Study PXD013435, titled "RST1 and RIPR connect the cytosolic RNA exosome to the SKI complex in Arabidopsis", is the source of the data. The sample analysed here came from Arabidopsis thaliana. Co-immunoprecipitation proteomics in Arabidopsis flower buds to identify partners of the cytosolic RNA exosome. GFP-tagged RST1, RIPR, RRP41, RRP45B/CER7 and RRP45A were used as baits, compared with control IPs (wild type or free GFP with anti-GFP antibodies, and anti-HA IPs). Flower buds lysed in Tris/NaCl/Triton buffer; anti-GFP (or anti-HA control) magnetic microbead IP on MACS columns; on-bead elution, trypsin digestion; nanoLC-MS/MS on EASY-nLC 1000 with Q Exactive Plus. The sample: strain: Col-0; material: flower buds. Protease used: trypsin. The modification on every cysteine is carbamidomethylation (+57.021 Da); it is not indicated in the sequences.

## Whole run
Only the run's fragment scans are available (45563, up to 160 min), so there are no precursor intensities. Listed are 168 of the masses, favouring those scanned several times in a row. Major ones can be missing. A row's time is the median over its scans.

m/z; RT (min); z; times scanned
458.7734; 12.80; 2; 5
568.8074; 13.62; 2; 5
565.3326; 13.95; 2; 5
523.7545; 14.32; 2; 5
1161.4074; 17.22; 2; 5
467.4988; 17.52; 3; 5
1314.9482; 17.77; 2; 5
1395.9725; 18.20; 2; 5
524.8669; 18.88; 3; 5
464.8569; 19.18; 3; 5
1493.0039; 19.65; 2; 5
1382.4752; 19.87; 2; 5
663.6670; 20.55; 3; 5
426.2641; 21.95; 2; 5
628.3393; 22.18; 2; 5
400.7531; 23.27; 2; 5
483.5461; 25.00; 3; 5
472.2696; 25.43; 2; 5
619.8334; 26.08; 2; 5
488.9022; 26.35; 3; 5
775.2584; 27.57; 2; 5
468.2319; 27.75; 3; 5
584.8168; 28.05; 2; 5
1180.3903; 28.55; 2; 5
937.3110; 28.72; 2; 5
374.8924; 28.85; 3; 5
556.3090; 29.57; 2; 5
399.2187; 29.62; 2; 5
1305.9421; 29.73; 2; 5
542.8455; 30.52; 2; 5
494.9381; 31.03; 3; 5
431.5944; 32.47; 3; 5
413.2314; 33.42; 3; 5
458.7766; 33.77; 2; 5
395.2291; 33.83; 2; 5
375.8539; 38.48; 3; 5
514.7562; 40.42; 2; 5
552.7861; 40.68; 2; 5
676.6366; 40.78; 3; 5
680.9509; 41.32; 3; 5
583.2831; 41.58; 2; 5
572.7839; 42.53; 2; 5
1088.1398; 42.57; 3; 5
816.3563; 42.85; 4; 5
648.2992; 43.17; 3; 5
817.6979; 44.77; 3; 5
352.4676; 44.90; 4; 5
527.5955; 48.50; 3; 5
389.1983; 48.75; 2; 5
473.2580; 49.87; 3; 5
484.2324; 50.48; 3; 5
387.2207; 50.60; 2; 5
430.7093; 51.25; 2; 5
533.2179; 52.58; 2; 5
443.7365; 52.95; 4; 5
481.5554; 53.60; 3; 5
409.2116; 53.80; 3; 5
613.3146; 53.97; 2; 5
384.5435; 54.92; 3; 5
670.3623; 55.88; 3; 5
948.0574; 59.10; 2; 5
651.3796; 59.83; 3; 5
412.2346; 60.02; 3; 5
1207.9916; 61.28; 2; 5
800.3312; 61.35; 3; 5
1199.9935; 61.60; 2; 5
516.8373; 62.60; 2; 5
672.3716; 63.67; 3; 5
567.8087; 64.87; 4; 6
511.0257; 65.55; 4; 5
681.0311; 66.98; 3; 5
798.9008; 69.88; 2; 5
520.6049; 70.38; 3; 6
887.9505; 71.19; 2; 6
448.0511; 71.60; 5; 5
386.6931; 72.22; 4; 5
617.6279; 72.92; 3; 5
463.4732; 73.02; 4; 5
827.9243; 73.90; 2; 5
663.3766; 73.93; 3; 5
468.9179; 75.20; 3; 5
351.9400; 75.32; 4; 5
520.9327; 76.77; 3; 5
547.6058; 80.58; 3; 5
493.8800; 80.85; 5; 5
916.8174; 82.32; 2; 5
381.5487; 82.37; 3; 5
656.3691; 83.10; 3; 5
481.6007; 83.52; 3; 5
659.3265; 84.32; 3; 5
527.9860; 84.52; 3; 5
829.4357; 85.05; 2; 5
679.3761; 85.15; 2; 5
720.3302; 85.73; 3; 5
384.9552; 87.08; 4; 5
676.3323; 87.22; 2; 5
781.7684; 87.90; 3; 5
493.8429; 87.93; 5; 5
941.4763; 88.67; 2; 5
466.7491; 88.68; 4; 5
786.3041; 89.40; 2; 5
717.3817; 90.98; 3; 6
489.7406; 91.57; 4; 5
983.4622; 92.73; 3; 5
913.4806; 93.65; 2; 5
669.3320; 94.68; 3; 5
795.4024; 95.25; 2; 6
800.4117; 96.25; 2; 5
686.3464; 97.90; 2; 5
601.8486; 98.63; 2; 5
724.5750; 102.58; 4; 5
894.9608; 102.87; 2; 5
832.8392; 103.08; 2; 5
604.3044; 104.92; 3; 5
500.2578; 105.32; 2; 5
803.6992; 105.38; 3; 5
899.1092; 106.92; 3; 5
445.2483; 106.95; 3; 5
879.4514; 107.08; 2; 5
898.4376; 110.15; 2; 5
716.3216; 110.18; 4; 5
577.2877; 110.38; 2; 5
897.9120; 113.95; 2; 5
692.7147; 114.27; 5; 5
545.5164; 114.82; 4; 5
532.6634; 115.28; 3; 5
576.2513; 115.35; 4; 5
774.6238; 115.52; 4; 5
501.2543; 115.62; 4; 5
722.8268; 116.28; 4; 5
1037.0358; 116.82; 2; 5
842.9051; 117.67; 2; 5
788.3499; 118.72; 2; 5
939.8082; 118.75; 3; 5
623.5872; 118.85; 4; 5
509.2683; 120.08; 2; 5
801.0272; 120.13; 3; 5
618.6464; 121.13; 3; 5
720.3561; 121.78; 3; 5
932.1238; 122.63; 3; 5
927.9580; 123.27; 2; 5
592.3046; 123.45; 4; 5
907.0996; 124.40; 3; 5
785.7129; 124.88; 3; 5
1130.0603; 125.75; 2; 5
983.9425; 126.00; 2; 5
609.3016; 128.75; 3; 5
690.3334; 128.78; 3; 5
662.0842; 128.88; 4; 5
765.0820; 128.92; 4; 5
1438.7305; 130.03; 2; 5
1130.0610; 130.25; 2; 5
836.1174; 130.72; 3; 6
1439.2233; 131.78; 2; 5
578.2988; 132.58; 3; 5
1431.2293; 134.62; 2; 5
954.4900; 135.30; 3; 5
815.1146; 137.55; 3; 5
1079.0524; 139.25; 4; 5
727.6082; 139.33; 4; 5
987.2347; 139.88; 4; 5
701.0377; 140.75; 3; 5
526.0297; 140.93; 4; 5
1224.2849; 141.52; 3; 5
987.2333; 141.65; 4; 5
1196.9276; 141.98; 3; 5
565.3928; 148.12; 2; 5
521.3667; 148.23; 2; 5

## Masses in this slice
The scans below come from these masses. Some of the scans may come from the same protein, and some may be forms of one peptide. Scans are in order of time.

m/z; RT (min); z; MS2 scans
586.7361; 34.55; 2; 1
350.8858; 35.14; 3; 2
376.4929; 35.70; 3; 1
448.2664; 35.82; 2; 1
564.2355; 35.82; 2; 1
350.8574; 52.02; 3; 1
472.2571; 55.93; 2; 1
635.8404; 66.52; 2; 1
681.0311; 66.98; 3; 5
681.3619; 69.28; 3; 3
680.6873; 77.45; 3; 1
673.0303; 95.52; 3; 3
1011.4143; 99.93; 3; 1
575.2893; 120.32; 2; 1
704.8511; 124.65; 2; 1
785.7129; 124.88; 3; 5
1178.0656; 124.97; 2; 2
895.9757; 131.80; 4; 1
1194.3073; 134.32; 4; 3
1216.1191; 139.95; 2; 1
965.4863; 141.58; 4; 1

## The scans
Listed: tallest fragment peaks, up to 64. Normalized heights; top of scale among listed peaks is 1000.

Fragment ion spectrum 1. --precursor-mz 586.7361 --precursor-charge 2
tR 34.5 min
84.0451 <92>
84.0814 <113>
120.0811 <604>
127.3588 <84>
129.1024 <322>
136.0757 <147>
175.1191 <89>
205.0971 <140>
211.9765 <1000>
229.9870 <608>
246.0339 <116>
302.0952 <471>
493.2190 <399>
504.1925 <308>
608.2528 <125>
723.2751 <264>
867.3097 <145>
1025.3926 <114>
Fragment ions:
175.1191  y1
493.2190  y4
608.2528  y5
723.2751  y6
1025.3926  y10
205.0971  b2
504.1925  y10-18^2
120.0811  Imm-F
Peptide matches:
- FGTGSDDGTCR (prob. 0.99)
From: Guanine nucleotide-binding protein subunit beta (GB1, P49177)

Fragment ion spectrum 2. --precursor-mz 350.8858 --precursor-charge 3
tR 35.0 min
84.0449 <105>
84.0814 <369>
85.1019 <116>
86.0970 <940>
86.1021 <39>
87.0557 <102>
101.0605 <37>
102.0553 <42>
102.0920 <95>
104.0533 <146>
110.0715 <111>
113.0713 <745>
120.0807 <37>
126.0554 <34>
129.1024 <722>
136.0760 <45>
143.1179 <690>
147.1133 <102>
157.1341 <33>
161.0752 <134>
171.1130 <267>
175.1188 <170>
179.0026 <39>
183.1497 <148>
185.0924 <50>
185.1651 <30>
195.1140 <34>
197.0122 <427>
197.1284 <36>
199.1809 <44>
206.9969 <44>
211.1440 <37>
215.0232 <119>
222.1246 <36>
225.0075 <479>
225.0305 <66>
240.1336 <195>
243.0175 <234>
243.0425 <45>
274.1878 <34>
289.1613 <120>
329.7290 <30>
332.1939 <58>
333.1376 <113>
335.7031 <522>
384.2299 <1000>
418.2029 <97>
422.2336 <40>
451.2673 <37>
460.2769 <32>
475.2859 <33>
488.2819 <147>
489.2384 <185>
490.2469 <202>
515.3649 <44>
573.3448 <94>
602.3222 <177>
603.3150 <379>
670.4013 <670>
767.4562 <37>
Fragment ions:
175.1188  y1
274.1878  y2
573.3448  y5
670.4013  y6
335.7031  y6^2
767.4562  y7
384.2299  y7^2
171.1130  b2
143.1179  a2
84.0814  Imm-K-17
86.0970  Imm-L/I
87.0557  Imm-N
Peptide matches:
- AVIPPGKNVR (prob. 0.99)
From: Photosystem II 22 kDa protein, chloroplastic (PSBS, Q9XF91)

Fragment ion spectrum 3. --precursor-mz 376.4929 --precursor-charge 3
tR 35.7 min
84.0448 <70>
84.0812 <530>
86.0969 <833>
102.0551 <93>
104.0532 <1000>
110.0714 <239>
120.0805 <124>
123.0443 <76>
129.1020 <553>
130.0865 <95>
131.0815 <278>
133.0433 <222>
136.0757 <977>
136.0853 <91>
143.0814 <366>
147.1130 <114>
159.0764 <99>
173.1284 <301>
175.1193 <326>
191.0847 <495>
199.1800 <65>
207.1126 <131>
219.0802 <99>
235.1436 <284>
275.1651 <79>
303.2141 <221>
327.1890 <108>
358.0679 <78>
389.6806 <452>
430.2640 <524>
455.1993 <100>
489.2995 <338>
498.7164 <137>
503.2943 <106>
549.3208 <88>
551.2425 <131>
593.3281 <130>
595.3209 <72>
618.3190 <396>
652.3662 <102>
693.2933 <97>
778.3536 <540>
Fragment ions:
175.1193  y1
303.2141  y2
503.2943  y4
618.3190  y5
778.3536  y6
389.6806  y6^2
455.1993  y7^2
498.7164  y8^2
219.0802  b2
191.0847  a2
84.0448  Imm-E-18
84.0812  Imm-K-17
102.0551  Imm-E
104.0532  Imm-M
133.0433  Imm-C(cam)
Peptide matches:
- MSMCDAEKR (prob. 0.99)
From: At5g11730 (At5g11730, Q9LYF7)

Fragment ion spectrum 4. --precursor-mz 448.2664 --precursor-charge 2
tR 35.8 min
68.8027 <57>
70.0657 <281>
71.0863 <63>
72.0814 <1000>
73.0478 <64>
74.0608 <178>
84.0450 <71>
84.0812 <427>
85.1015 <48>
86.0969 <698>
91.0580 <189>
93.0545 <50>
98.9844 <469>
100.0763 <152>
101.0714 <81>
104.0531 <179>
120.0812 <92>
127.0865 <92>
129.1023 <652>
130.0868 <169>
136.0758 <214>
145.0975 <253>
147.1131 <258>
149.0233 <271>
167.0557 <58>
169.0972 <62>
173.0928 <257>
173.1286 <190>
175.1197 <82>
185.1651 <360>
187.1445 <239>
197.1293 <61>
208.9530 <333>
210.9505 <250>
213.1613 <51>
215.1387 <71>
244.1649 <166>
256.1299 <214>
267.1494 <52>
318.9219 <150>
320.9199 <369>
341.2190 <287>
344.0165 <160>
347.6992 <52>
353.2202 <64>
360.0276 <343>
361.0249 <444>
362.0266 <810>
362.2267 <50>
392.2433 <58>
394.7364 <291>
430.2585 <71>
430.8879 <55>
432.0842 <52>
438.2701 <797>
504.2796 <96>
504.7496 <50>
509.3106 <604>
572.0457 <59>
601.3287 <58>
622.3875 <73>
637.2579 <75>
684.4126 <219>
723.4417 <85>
Fragment ions:
147.1131  y1
244.1649  y2
341.2190  y3
438.2701  y4
509.3106  y5
622.3875  y6
723.4417  y7
362.2267  y7^2
173.0928  b2
129.1023  y1-18
130.0868  y1-17
353.2202  y7-18^2
256.1299  b3-18
145.0975  a2
70.0657  Imm-P
74.0608  Imm-T
84.0812  Imm-K-17
86.0969  Imm-L/I
Peptide matches:
- ATTIAPPPK (prob. 0.99)
From: 3-hydroxy-3-methylglutaryl-coenzyme A reductase 1 (HMG1, P14891)

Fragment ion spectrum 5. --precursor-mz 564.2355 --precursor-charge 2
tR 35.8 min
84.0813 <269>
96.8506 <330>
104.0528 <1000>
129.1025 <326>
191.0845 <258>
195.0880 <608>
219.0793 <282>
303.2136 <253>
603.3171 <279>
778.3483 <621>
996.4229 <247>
The same neutral mass as scan 3, in a different charge state and at about the same time. Shared peaks include scan 3's b2, y2 and y6.
Fragment ions:
303.2136  y2
778.3483  y6
996.4229  y8
219.0793  b2
191.0845  a2
84.0813  Imm-K-17
104.0528  Imm-M
Peptide matches:
- MSMCDAEKR (prob. 0.99)
From: At5g11730 (At5g11730, Q9LYF7)

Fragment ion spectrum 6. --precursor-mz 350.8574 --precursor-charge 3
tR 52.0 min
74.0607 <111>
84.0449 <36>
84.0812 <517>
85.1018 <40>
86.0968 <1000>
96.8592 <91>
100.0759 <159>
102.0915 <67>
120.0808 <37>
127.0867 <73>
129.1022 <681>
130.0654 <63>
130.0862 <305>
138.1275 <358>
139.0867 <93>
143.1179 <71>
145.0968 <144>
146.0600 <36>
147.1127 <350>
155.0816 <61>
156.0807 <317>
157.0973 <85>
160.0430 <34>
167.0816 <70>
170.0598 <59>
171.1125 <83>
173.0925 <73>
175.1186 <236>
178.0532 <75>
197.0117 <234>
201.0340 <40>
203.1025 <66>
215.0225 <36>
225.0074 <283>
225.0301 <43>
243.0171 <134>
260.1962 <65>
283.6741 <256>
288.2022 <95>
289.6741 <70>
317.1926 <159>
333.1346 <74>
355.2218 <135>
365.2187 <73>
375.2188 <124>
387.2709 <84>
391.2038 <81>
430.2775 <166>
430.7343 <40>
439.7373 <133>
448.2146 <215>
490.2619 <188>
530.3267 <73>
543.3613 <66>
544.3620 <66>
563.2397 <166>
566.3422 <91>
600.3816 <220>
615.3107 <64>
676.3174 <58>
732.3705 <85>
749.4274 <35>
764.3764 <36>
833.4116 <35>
Fragment ions:
147.1127  y1
74.0607  y1^2
365.2187  y3
749.4274  y6
375.2188  y6^2
439.7373  y7^2
490.2619  y8^2
173.0925  b2
833.4116  b7
129.1022  y1-18
130.0862  y1-17
430.7343  y7-18^2
155.0816  b2-18
145.0968  a2
84.0449  Imm-E-18
84.0812  Imm-K-17
86.0968  Imm-L/I
120.0808  Imm-F
Peptide matches:
- ATELRDFAK (prob. 0.99)
From: Endoglucanase 10 (At1g75680, Q8LCP6)
Likely co-fragmented peptide: VGLIAAR, charge 2, m/z 350.23; its peaks: b2 157.0973, y1 175.1186, y3 317.1926, y4 430.2775, y5 543.3613, y6 600.3816

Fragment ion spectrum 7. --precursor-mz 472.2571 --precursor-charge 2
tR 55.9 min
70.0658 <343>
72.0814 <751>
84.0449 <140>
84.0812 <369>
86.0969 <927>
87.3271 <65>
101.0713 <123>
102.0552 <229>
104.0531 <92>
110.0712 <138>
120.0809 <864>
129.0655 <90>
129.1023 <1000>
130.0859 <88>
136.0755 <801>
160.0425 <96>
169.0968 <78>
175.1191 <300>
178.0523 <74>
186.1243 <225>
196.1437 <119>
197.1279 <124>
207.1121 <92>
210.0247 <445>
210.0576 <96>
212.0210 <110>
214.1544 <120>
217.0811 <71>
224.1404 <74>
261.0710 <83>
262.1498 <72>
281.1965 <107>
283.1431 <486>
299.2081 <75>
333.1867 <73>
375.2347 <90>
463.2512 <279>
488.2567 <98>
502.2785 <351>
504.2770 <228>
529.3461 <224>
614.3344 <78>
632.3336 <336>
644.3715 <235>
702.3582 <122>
Fragment ions: no ion series assigned
Peptide matches: unidentified

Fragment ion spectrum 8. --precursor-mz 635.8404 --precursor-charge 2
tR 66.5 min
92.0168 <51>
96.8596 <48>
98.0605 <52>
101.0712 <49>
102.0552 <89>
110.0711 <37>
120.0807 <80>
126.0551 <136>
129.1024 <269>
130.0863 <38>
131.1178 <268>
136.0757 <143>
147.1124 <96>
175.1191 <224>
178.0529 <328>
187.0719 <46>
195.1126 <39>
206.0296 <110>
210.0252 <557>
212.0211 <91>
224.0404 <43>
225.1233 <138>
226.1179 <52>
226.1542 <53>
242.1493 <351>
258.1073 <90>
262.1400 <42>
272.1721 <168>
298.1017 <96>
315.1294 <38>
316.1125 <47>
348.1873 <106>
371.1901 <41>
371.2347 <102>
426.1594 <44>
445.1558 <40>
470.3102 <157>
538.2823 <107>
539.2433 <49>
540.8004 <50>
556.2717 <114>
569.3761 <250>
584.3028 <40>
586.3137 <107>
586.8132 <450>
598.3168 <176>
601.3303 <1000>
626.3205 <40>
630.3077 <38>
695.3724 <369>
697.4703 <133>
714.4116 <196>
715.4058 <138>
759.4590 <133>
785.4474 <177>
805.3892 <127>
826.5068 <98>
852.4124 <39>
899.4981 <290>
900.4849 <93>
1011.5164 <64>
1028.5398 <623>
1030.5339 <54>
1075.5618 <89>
Fragment ions:
175.1191  y1
272.1721  y2
371.2347  y3
470.3102  y4
569.3761  y5
697.4703  y6
826.5068  y7
586.3137  y10^2
187.0719  b2
316.1125  b3
445.1558  b4
298.1017  b3-18
102.0552  Imm-E
Peptide matches:
- (+42.01)-GSEEEKVVVPR (prob. 0.90)
From: Ubiquitin-conjugating enzyme E2 variant 1B (UEV1B, Q9CAB6)
Likely co-fragmented peptide: LQENAIPVTER, charge 2, m/z 635.34; its peaks: b2 242.1493, b3 371.1901, b5 556.2717, y5 601.3303, y6 714.4116, y7 785.4474, y8 899.4981, y9 1028.5398

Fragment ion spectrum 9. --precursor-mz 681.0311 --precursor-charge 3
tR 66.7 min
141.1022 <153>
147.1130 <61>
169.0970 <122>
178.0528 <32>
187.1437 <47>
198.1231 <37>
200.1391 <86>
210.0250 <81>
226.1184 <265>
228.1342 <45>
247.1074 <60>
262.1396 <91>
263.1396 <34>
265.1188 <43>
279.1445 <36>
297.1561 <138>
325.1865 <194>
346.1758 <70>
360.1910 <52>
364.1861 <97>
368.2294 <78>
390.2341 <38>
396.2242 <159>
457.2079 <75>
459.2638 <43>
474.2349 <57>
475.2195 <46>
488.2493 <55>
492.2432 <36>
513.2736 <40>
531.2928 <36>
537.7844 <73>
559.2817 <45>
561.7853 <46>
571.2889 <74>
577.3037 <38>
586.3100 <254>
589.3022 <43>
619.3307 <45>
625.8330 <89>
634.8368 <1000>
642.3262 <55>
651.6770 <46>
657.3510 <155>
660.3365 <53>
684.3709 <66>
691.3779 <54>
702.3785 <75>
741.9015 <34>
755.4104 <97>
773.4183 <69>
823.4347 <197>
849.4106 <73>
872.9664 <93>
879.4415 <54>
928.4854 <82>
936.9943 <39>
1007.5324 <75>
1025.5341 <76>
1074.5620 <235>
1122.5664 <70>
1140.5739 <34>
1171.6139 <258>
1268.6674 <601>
Fragment ions:
147.1130  y1
262.1396  y2
390.2341  y3
849.4106  y7
1074.5620  y9
537.7844  y9^2
1171.6139  y10
586.3100  y10^2
1268.6674  y11
634.8368  y11^2
691.3779  y12^2
741.9015  y13^2
823.4347  y14^2
872.9664  y15^2
936.9943  y16^2
657.3510  y17^3
169.0970  b2
297.1561  b3
396.2242  b4
559.2817  b5
660.3365  b6
773.4183  b7
577.3037  y10-18^2
625.8330  y11-18^2
928.4854  y16-17^2
279.1445  b3-18
642.3262  b6-18
755.4104  b7-18
141.1022  a2
368.2294  a4
531.2928  a5
198.1231  int. PQ-28
200.1391  int. AK
226.1184  int. PQ
228.1342  int. QV
247.1074  int. YT-18
263.1396  int. VY
265.1188  int. YT
325.1865  int. PQV
346.1758  int. VYT-18
364.1861  int. VYT
488.2493  int. PQVY
492.2432  int. QVYT
589.3022  int. PQVYT
702.3785  int. PQVYTI
Peptide matches:
- APQVYTIPPPKEQMAKDK (prob. 0.99)

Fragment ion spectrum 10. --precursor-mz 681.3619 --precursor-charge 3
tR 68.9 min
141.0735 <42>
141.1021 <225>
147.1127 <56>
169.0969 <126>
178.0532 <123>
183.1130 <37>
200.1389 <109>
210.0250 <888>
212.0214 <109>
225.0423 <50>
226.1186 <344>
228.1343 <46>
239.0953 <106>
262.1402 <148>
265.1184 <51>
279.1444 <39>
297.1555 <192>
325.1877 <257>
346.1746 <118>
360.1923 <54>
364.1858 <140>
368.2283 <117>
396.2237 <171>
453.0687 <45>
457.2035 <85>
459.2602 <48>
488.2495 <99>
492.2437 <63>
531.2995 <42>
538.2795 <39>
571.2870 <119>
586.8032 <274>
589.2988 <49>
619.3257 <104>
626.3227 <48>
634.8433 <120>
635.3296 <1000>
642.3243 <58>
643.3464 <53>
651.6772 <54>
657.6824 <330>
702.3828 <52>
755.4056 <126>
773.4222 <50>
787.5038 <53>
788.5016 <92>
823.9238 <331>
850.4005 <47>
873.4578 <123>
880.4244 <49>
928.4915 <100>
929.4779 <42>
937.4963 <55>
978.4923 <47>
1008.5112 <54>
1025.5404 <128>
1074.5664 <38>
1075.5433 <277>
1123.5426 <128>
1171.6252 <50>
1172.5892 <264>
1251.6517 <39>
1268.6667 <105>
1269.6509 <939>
Relative to scan 9, this peptide measures about 0.99 Da heavier. Shared peaks include that scan's b2, b3, b4, b7, y1 and y2. Moved by the same mass, divided by the ion's charge: scan 9's y7 to 850.4005, y9 to 1075.5433, y9^2 to 538.2795, y10 to 1172.5892, y10^2 to 586.8032.
Fragment ions:
147.1127  y1
262.1402  y2
850.4005  y7
978.4923  y8
1075.5433  y9
538.2795  y9^2
1172.5892  y10
586.8032  y10^2
1269.6509  y11
635.3296  y11^2
823.9238  y14^2
873.4578  y15^2
937.4963  y16^2
657.6824  y17^3
169.0969  b2
297.1555  b3
396.2237  b4
773.4222  b7
1251.6517  y11-18
626.3227  y11-18^2
928.4915  y16-18^2
279.1444  b3-18
642.3243  b6-18
755.4056  b7-18
141.1021  a2
368.2283  a4
200.1389  int. AK
226.1186  int. PQ
228.1343  int. QV
265.1184  int. YT
325.1877  int. PQV
346.1746  int. VYT-18
364.1858  int. VYT
488.2495  int. PQVY
492.2437  int. QVYT
589.2988  int. PQVYT
702.3828  int. PQVYTI
Peptide matches:
- APQVYTIPPPKEQ(+0.98)MAKDK (prob. 0.90)

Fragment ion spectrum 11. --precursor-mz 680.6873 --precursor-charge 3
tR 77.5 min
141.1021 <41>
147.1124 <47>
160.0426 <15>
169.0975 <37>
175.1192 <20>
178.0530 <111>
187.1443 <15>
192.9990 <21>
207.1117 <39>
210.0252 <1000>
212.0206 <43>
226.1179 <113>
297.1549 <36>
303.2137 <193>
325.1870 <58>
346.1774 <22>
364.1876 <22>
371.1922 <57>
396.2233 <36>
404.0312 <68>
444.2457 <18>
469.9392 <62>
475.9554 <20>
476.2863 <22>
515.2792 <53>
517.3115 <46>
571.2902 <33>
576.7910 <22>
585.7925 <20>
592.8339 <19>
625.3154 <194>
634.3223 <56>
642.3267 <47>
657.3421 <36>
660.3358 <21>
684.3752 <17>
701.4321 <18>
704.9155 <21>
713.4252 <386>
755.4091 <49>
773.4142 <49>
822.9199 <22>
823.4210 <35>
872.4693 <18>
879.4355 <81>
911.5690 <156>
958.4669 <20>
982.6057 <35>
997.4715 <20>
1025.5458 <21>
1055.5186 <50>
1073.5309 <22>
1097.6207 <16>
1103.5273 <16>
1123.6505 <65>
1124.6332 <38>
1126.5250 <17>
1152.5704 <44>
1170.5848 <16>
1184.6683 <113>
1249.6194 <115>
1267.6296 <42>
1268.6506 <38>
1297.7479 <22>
Fragment ions: no ion series assigned
Peptide matches: no reliable match

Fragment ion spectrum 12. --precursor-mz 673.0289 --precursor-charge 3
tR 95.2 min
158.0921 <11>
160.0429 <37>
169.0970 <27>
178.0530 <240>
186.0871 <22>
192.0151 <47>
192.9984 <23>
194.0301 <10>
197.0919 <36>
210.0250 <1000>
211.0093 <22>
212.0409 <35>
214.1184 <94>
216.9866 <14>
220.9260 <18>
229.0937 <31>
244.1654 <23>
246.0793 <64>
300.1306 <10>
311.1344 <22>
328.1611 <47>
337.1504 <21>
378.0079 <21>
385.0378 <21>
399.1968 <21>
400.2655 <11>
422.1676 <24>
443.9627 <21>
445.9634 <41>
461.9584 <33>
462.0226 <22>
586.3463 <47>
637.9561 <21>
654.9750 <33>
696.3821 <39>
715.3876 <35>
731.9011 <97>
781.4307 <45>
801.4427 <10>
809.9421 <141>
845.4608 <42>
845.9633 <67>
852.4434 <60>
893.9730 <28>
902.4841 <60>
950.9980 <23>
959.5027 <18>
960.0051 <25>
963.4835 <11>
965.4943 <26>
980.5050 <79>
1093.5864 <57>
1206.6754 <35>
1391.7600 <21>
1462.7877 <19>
Fragment ions:
244.1654  y2
400.2655  y3
586.3463  y4
715.3876  y5
852.4434  y6
980.5050  y7
1093.5864  y8
1206.6754  y9
1391.7600  y11
696.3821  y11^2
1462.7877  y12
731.9011  y12^2
781.4307  y13^2
809.9421  y14^2
845.4608  y15^2
902.4841  y16^2
959.5027  y17^2
214.1184  b2
328.1611  b3
399.1968  b4
963.4835  y7-17
893.9730  y16-17^2
950.9980  y17-17^2
197.0919  b2-17
311.1344  b3-17
300.1306  int. NNA
845.9633  y15^2 isotope
960.0051  y17^2 isotope
Peptide matches:
- VNNAGVANALIQHEWRPK (prob. 0.99)
From: Mitochondrial outer membrane protein porin 3 (VDAC3, Q9SMX3)

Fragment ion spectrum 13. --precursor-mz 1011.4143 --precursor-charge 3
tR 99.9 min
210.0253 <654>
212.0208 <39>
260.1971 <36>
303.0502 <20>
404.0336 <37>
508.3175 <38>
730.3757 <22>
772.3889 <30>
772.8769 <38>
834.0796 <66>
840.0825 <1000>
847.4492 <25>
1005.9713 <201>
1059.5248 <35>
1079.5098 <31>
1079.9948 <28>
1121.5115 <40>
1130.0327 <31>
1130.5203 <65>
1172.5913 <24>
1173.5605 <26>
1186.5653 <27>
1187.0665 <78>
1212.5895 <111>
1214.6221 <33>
Fragment ions: no ion series assigned
Peptide matches: unknown

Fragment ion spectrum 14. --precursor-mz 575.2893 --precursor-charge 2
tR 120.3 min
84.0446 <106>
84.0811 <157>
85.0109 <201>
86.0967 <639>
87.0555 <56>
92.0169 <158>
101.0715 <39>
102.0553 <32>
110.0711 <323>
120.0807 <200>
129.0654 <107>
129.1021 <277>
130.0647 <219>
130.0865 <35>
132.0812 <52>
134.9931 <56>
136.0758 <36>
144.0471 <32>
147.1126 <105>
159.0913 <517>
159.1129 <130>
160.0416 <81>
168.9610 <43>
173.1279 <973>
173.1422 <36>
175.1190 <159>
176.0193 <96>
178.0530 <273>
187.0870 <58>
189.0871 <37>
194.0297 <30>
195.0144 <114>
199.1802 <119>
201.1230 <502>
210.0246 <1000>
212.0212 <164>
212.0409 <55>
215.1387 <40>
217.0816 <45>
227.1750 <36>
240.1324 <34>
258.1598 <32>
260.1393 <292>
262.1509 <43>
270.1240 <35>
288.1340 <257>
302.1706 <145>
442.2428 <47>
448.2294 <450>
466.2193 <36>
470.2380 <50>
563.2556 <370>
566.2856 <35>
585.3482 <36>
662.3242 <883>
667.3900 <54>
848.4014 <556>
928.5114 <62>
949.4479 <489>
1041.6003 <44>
Fragment ions:
175.1190  y1
262.1509  y2
448.2294  y3
563.2556  y4
662.3242  y5
848.4014  y6
949.4479  y7
201.1230  b2
302.1706  b3
466.2193  y7-18^2
470.2380  b4-18
173.1279  a2
566.2856  precursor-18^2
260.1393  int. TW-28
270.1240  int. TW-18
288.1340  int. TW
159.0913  Imm-W
Peptide matches:
- TVTWVDWSR (prob. 0.90)

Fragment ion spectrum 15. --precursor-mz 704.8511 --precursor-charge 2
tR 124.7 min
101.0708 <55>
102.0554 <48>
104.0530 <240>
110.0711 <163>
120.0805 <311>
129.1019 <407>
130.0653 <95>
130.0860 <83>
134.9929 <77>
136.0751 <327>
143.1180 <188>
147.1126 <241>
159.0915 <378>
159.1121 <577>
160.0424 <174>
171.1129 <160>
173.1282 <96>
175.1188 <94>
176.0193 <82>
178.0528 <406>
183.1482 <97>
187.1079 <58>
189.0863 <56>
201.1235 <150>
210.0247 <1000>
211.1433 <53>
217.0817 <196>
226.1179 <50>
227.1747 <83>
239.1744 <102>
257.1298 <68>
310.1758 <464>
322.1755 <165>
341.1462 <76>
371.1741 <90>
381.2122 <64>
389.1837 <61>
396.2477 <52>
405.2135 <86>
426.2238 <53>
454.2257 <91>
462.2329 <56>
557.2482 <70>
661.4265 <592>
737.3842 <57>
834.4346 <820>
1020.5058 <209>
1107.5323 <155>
Fragment ions:
147.1126  y1
381.2122  y3
737.3842  y6
834.4346  y7
1020.5058  y8
1107.5323  y9
171.1129  b2
389.1837  b4
129.1019  y1-18
130.0860  y1-17
201.1235  y2-17
371.1741  b4-18
557.2482  b5-18
143.1180  a2
341.1462  int. PEN
454.2257  int. PENI
462.2329  int. NIYA
102.0554  Imm-E
104.0530  Imm-M
136.0751  Imm-Y
159.0915  Imm-W
Peptide matches:
- GLMSWPENIYAK (prob. 0.99)
From: Sodium/hydrogen exchanger 7 (NHX7, Q9LKW9)

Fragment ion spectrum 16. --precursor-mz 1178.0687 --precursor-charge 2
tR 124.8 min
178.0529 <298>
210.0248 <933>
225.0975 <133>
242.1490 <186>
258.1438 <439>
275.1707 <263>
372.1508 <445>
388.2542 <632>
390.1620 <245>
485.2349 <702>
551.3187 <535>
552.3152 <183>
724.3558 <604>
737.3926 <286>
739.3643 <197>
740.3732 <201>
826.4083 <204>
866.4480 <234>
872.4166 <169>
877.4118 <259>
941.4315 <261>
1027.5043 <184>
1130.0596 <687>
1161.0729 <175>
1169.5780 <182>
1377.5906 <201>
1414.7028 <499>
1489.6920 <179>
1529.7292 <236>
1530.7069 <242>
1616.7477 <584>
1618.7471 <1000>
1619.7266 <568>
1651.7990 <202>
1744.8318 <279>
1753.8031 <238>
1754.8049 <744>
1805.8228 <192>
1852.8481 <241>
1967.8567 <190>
Fragment ions: no ion series assigned
Peptide matches: unidentified

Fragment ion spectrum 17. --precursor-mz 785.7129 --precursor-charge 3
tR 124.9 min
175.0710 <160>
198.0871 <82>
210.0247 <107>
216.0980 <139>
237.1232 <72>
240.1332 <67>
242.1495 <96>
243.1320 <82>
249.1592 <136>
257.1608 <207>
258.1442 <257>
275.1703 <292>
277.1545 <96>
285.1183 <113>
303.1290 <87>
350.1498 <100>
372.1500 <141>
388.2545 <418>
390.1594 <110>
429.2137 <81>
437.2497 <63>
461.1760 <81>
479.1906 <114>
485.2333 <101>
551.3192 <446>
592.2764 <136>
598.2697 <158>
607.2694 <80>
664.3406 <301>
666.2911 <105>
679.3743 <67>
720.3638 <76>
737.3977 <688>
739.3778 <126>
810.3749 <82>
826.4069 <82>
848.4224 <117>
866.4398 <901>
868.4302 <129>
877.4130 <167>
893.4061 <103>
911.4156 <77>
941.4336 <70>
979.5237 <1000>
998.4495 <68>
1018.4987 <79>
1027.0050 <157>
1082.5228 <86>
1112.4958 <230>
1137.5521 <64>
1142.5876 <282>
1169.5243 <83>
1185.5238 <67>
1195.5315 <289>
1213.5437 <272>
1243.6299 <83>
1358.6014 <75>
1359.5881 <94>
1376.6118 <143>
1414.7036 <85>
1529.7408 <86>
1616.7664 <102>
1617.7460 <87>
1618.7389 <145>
Fragment ions: no ion series assigned
Peptide matches: unknown

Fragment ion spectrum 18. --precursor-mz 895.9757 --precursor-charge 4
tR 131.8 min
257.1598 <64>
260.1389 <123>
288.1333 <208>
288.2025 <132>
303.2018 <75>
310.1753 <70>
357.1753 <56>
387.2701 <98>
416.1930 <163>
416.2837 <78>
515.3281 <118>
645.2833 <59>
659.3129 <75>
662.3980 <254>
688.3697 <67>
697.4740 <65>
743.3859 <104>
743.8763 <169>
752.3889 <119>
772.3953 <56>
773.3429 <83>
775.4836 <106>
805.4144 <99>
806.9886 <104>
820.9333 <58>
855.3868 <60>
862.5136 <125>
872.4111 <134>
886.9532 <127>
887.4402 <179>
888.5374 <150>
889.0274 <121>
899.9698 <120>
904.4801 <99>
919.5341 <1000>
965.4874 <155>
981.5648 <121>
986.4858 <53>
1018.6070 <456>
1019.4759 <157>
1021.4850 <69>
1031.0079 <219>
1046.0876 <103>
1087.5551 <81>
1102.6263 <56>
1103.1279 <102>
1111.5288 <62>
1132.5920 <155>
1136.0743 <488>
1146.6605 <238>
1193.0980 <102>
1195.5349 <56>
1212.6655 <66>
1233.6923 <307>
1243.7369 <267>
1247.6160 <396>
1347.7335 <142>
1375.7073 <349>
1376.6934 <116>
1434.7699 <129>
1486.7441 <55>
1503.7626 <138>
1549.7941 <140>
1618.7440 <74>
Fragment ions: no ion series assigned
Peptide matches: none found
Several fragments fit a peptide of similar m/z: AAVDSNSQVGSIFQVLR, charge 2, m/z 895.97; its peaks: y2 288.2025, b4 357.1753, y3 387.2701, y4 515.3281, b7 645.2833, y5 662.3980, b8 773.3429, y6 775.4836, y7 862.5136, b9 872.4111, y8 919.5341, y9 1018.6070, y10 1146.6605, y11 1233.6923, y12 1347.7335, y13 1434.7699, y14 1549.7941

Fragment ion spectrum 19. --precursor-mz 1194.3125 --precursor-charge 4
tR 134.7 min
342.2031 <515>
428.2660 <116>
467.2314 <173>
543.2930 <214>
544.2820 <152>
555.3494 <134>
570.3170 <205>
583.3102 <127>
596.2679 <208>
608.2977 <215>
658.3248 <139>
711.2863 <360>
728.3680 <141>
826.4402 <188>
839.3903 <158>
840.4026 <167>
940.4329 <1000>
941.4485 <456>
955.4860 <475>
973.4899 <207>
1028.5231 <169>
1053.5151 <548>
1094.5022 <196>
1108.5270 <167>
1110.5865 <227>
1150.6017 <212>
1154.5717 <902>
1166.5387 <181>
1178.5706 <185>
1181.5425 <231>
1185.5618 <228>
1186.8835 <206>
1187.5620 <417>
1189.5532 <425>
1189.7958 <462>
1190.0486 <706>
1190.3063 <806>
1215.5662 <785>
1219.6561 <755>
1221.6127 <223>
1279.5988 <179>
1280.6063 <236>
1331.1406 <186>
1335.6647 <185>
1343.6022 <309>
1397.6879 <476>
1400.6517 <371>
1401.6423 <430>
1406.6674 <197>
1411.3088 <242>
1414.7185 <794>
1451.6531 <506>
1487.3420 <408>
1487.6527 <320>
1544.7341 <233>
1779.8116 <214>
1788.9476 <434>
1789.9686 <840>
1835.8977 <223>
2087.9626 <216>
Fragment ions: no ion series assigned
Peptide matches: no peptide assigned

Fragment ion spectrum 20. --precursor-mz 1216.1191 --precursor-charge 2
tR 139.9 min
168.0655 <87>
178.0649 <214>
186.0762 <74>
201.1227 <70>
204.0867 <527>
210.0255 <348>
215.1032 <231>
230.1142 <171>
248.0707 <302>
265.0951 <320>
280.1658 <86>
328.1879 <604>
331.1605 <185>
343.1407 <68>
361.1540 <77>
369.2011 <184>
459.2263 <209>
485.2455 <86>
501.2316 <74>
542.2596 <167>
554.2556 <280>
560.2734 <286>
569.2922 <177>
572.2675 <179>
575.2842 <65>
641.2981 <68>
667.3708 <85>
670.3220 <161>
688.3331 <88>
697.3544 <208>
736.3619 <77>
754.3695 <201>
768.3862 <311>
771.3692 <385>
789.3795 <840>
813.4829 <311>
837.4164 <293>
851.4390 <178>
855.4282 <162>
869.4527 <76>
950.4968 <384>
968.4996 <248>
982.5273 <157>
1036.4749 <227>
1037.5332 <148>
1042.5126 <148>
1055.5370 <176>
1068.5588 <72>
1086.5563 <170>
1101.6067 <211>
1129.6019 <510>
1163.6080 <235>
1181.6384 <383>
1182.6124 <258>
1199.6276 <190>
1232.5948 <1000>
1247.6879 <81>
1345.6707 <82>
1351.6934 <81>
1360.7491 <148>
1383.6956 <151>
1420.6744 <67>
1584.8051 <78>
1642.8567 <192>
Fragment ions: no ion series assigned
Peptide matches: no confident match

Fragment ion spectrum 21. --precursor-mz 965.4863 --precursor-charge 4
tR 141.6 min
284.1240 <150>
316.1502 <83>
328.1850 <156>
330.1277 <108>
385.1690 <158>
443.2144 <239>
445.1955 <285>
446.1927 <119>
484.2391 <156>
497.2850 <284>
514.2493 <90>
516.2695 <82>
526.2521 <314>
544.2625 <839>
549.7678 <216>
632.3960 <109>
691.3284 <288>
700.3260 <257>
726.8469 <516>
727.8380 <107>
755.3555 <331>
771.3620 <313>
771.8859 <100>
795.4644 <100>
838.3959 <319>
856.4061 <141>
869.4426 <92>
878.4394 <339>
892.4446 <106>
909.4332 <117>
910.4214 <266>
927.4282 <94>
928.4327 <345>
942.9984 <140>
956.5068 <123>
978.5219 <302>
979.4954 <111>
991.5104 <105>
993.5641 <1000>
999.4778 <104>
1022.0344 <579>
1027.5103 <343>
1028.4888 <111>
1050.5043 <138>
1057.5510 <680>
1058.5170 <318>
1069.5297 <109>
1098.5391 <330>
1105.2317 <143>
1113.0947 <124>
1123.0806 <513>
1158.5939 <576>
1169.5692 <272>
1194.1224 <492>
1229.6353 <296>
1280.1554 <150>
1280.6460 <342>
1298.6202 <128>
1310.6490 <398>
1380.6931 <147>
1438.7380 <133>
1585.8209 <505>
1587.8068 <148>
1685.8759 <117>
Fragment ions:
632.3960  y6
795.4644  y7
993.5641  y9
497.2850  y9^2
1310.6490  y12
1438.7380  y13
1585.8209  y14
942.9984  y17^2
978.5219  y18^2
1022.0344  y19^2
1057.5510  y20^2
1123.0806  y21^2
1158.5939  y22^2
1194.1224  y23^2
1229.6353  y24^2
1280.1554  y25^2
1105.2317  y33^3
328.1850  b3
443.2144  b4
544.2625  b5
928.4327  b9
1027.5103  b10
1098.5391  b11
1169.5692  b12
1298.6202  b13
526.2521  b5-18
910.4214  b9-18
516.2695  a5
316.1502  int. VDT
330.1277  int. DVD
446.1927  int. KDSD
484.2391  int. PGTEV
1280.6460  y25^2 isotope
Peptide matches:
- IDVDTPGTEVAAETAAAMASASLVFKDSDPTYSATLLK picked at isotope +2 (prob. 0.99)
From: Endoglucanase 10 (At1g75680, Q8LCP6)

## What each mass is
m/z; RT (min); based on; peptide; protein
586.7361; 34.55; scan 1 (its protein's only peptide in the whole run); FGTGSDDGTCR; GB1 (rests on one peptide)
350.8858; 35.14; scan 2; AVIPPGKNVR; PSBS
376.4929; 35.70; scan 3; MSMCDAEKR; At5g11730 (Q9LYF7)
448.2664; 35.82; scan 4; ATTIAPPPK; HMG1
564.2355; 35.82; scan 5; MSMCDAEKR; At5g11730 (Q9LYF7)
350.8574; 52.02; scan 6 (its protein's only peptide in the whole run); ATELRDFAK; At1g75680 (rests on one peptide)
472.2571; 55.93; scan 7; not assigned; -
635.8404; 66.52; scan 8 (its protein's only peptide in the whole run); (+42.01)-GSEEEKVVVPR; UEV1B (rests on one peptide)
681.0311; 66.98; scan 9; APQVYTIPPPKEQMAKDK; -
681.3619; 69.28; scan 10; APQVYTIPPPKEQ(+0.98)MAKDK; -
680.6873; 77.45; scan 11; not assigned; -
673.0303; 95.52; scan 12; VNNAGVANALIQHEWRPK; VDAC3
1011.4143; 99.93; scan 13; not assigned; -
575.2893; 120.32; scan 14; TVTWVDWSR; -
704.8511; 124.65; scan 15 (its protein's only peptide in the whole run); GLMSWPENIYAK; NHX7 (rests on one peptide)
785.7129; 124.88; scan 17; not assigned; -
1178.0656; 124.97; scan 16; not assigned; -
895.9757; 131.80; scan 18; not assigned; -
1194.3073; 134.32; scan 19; not assigned; -
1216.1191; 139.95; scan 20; not assigned; -
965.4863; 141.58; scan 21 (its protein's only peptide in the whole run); IDVDTPGTEVAAETAAAMASASLVFKDSDPTYSATLLK picked at isotope +2; At1g75680 (rests on one peptide)

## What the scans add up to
- Scans 6 and 21: 2 peptides of Endoglucanase 10 (At1g75680, Q8LCP6). These scans cover residues 194-231 and 405-413 of its 525 residues.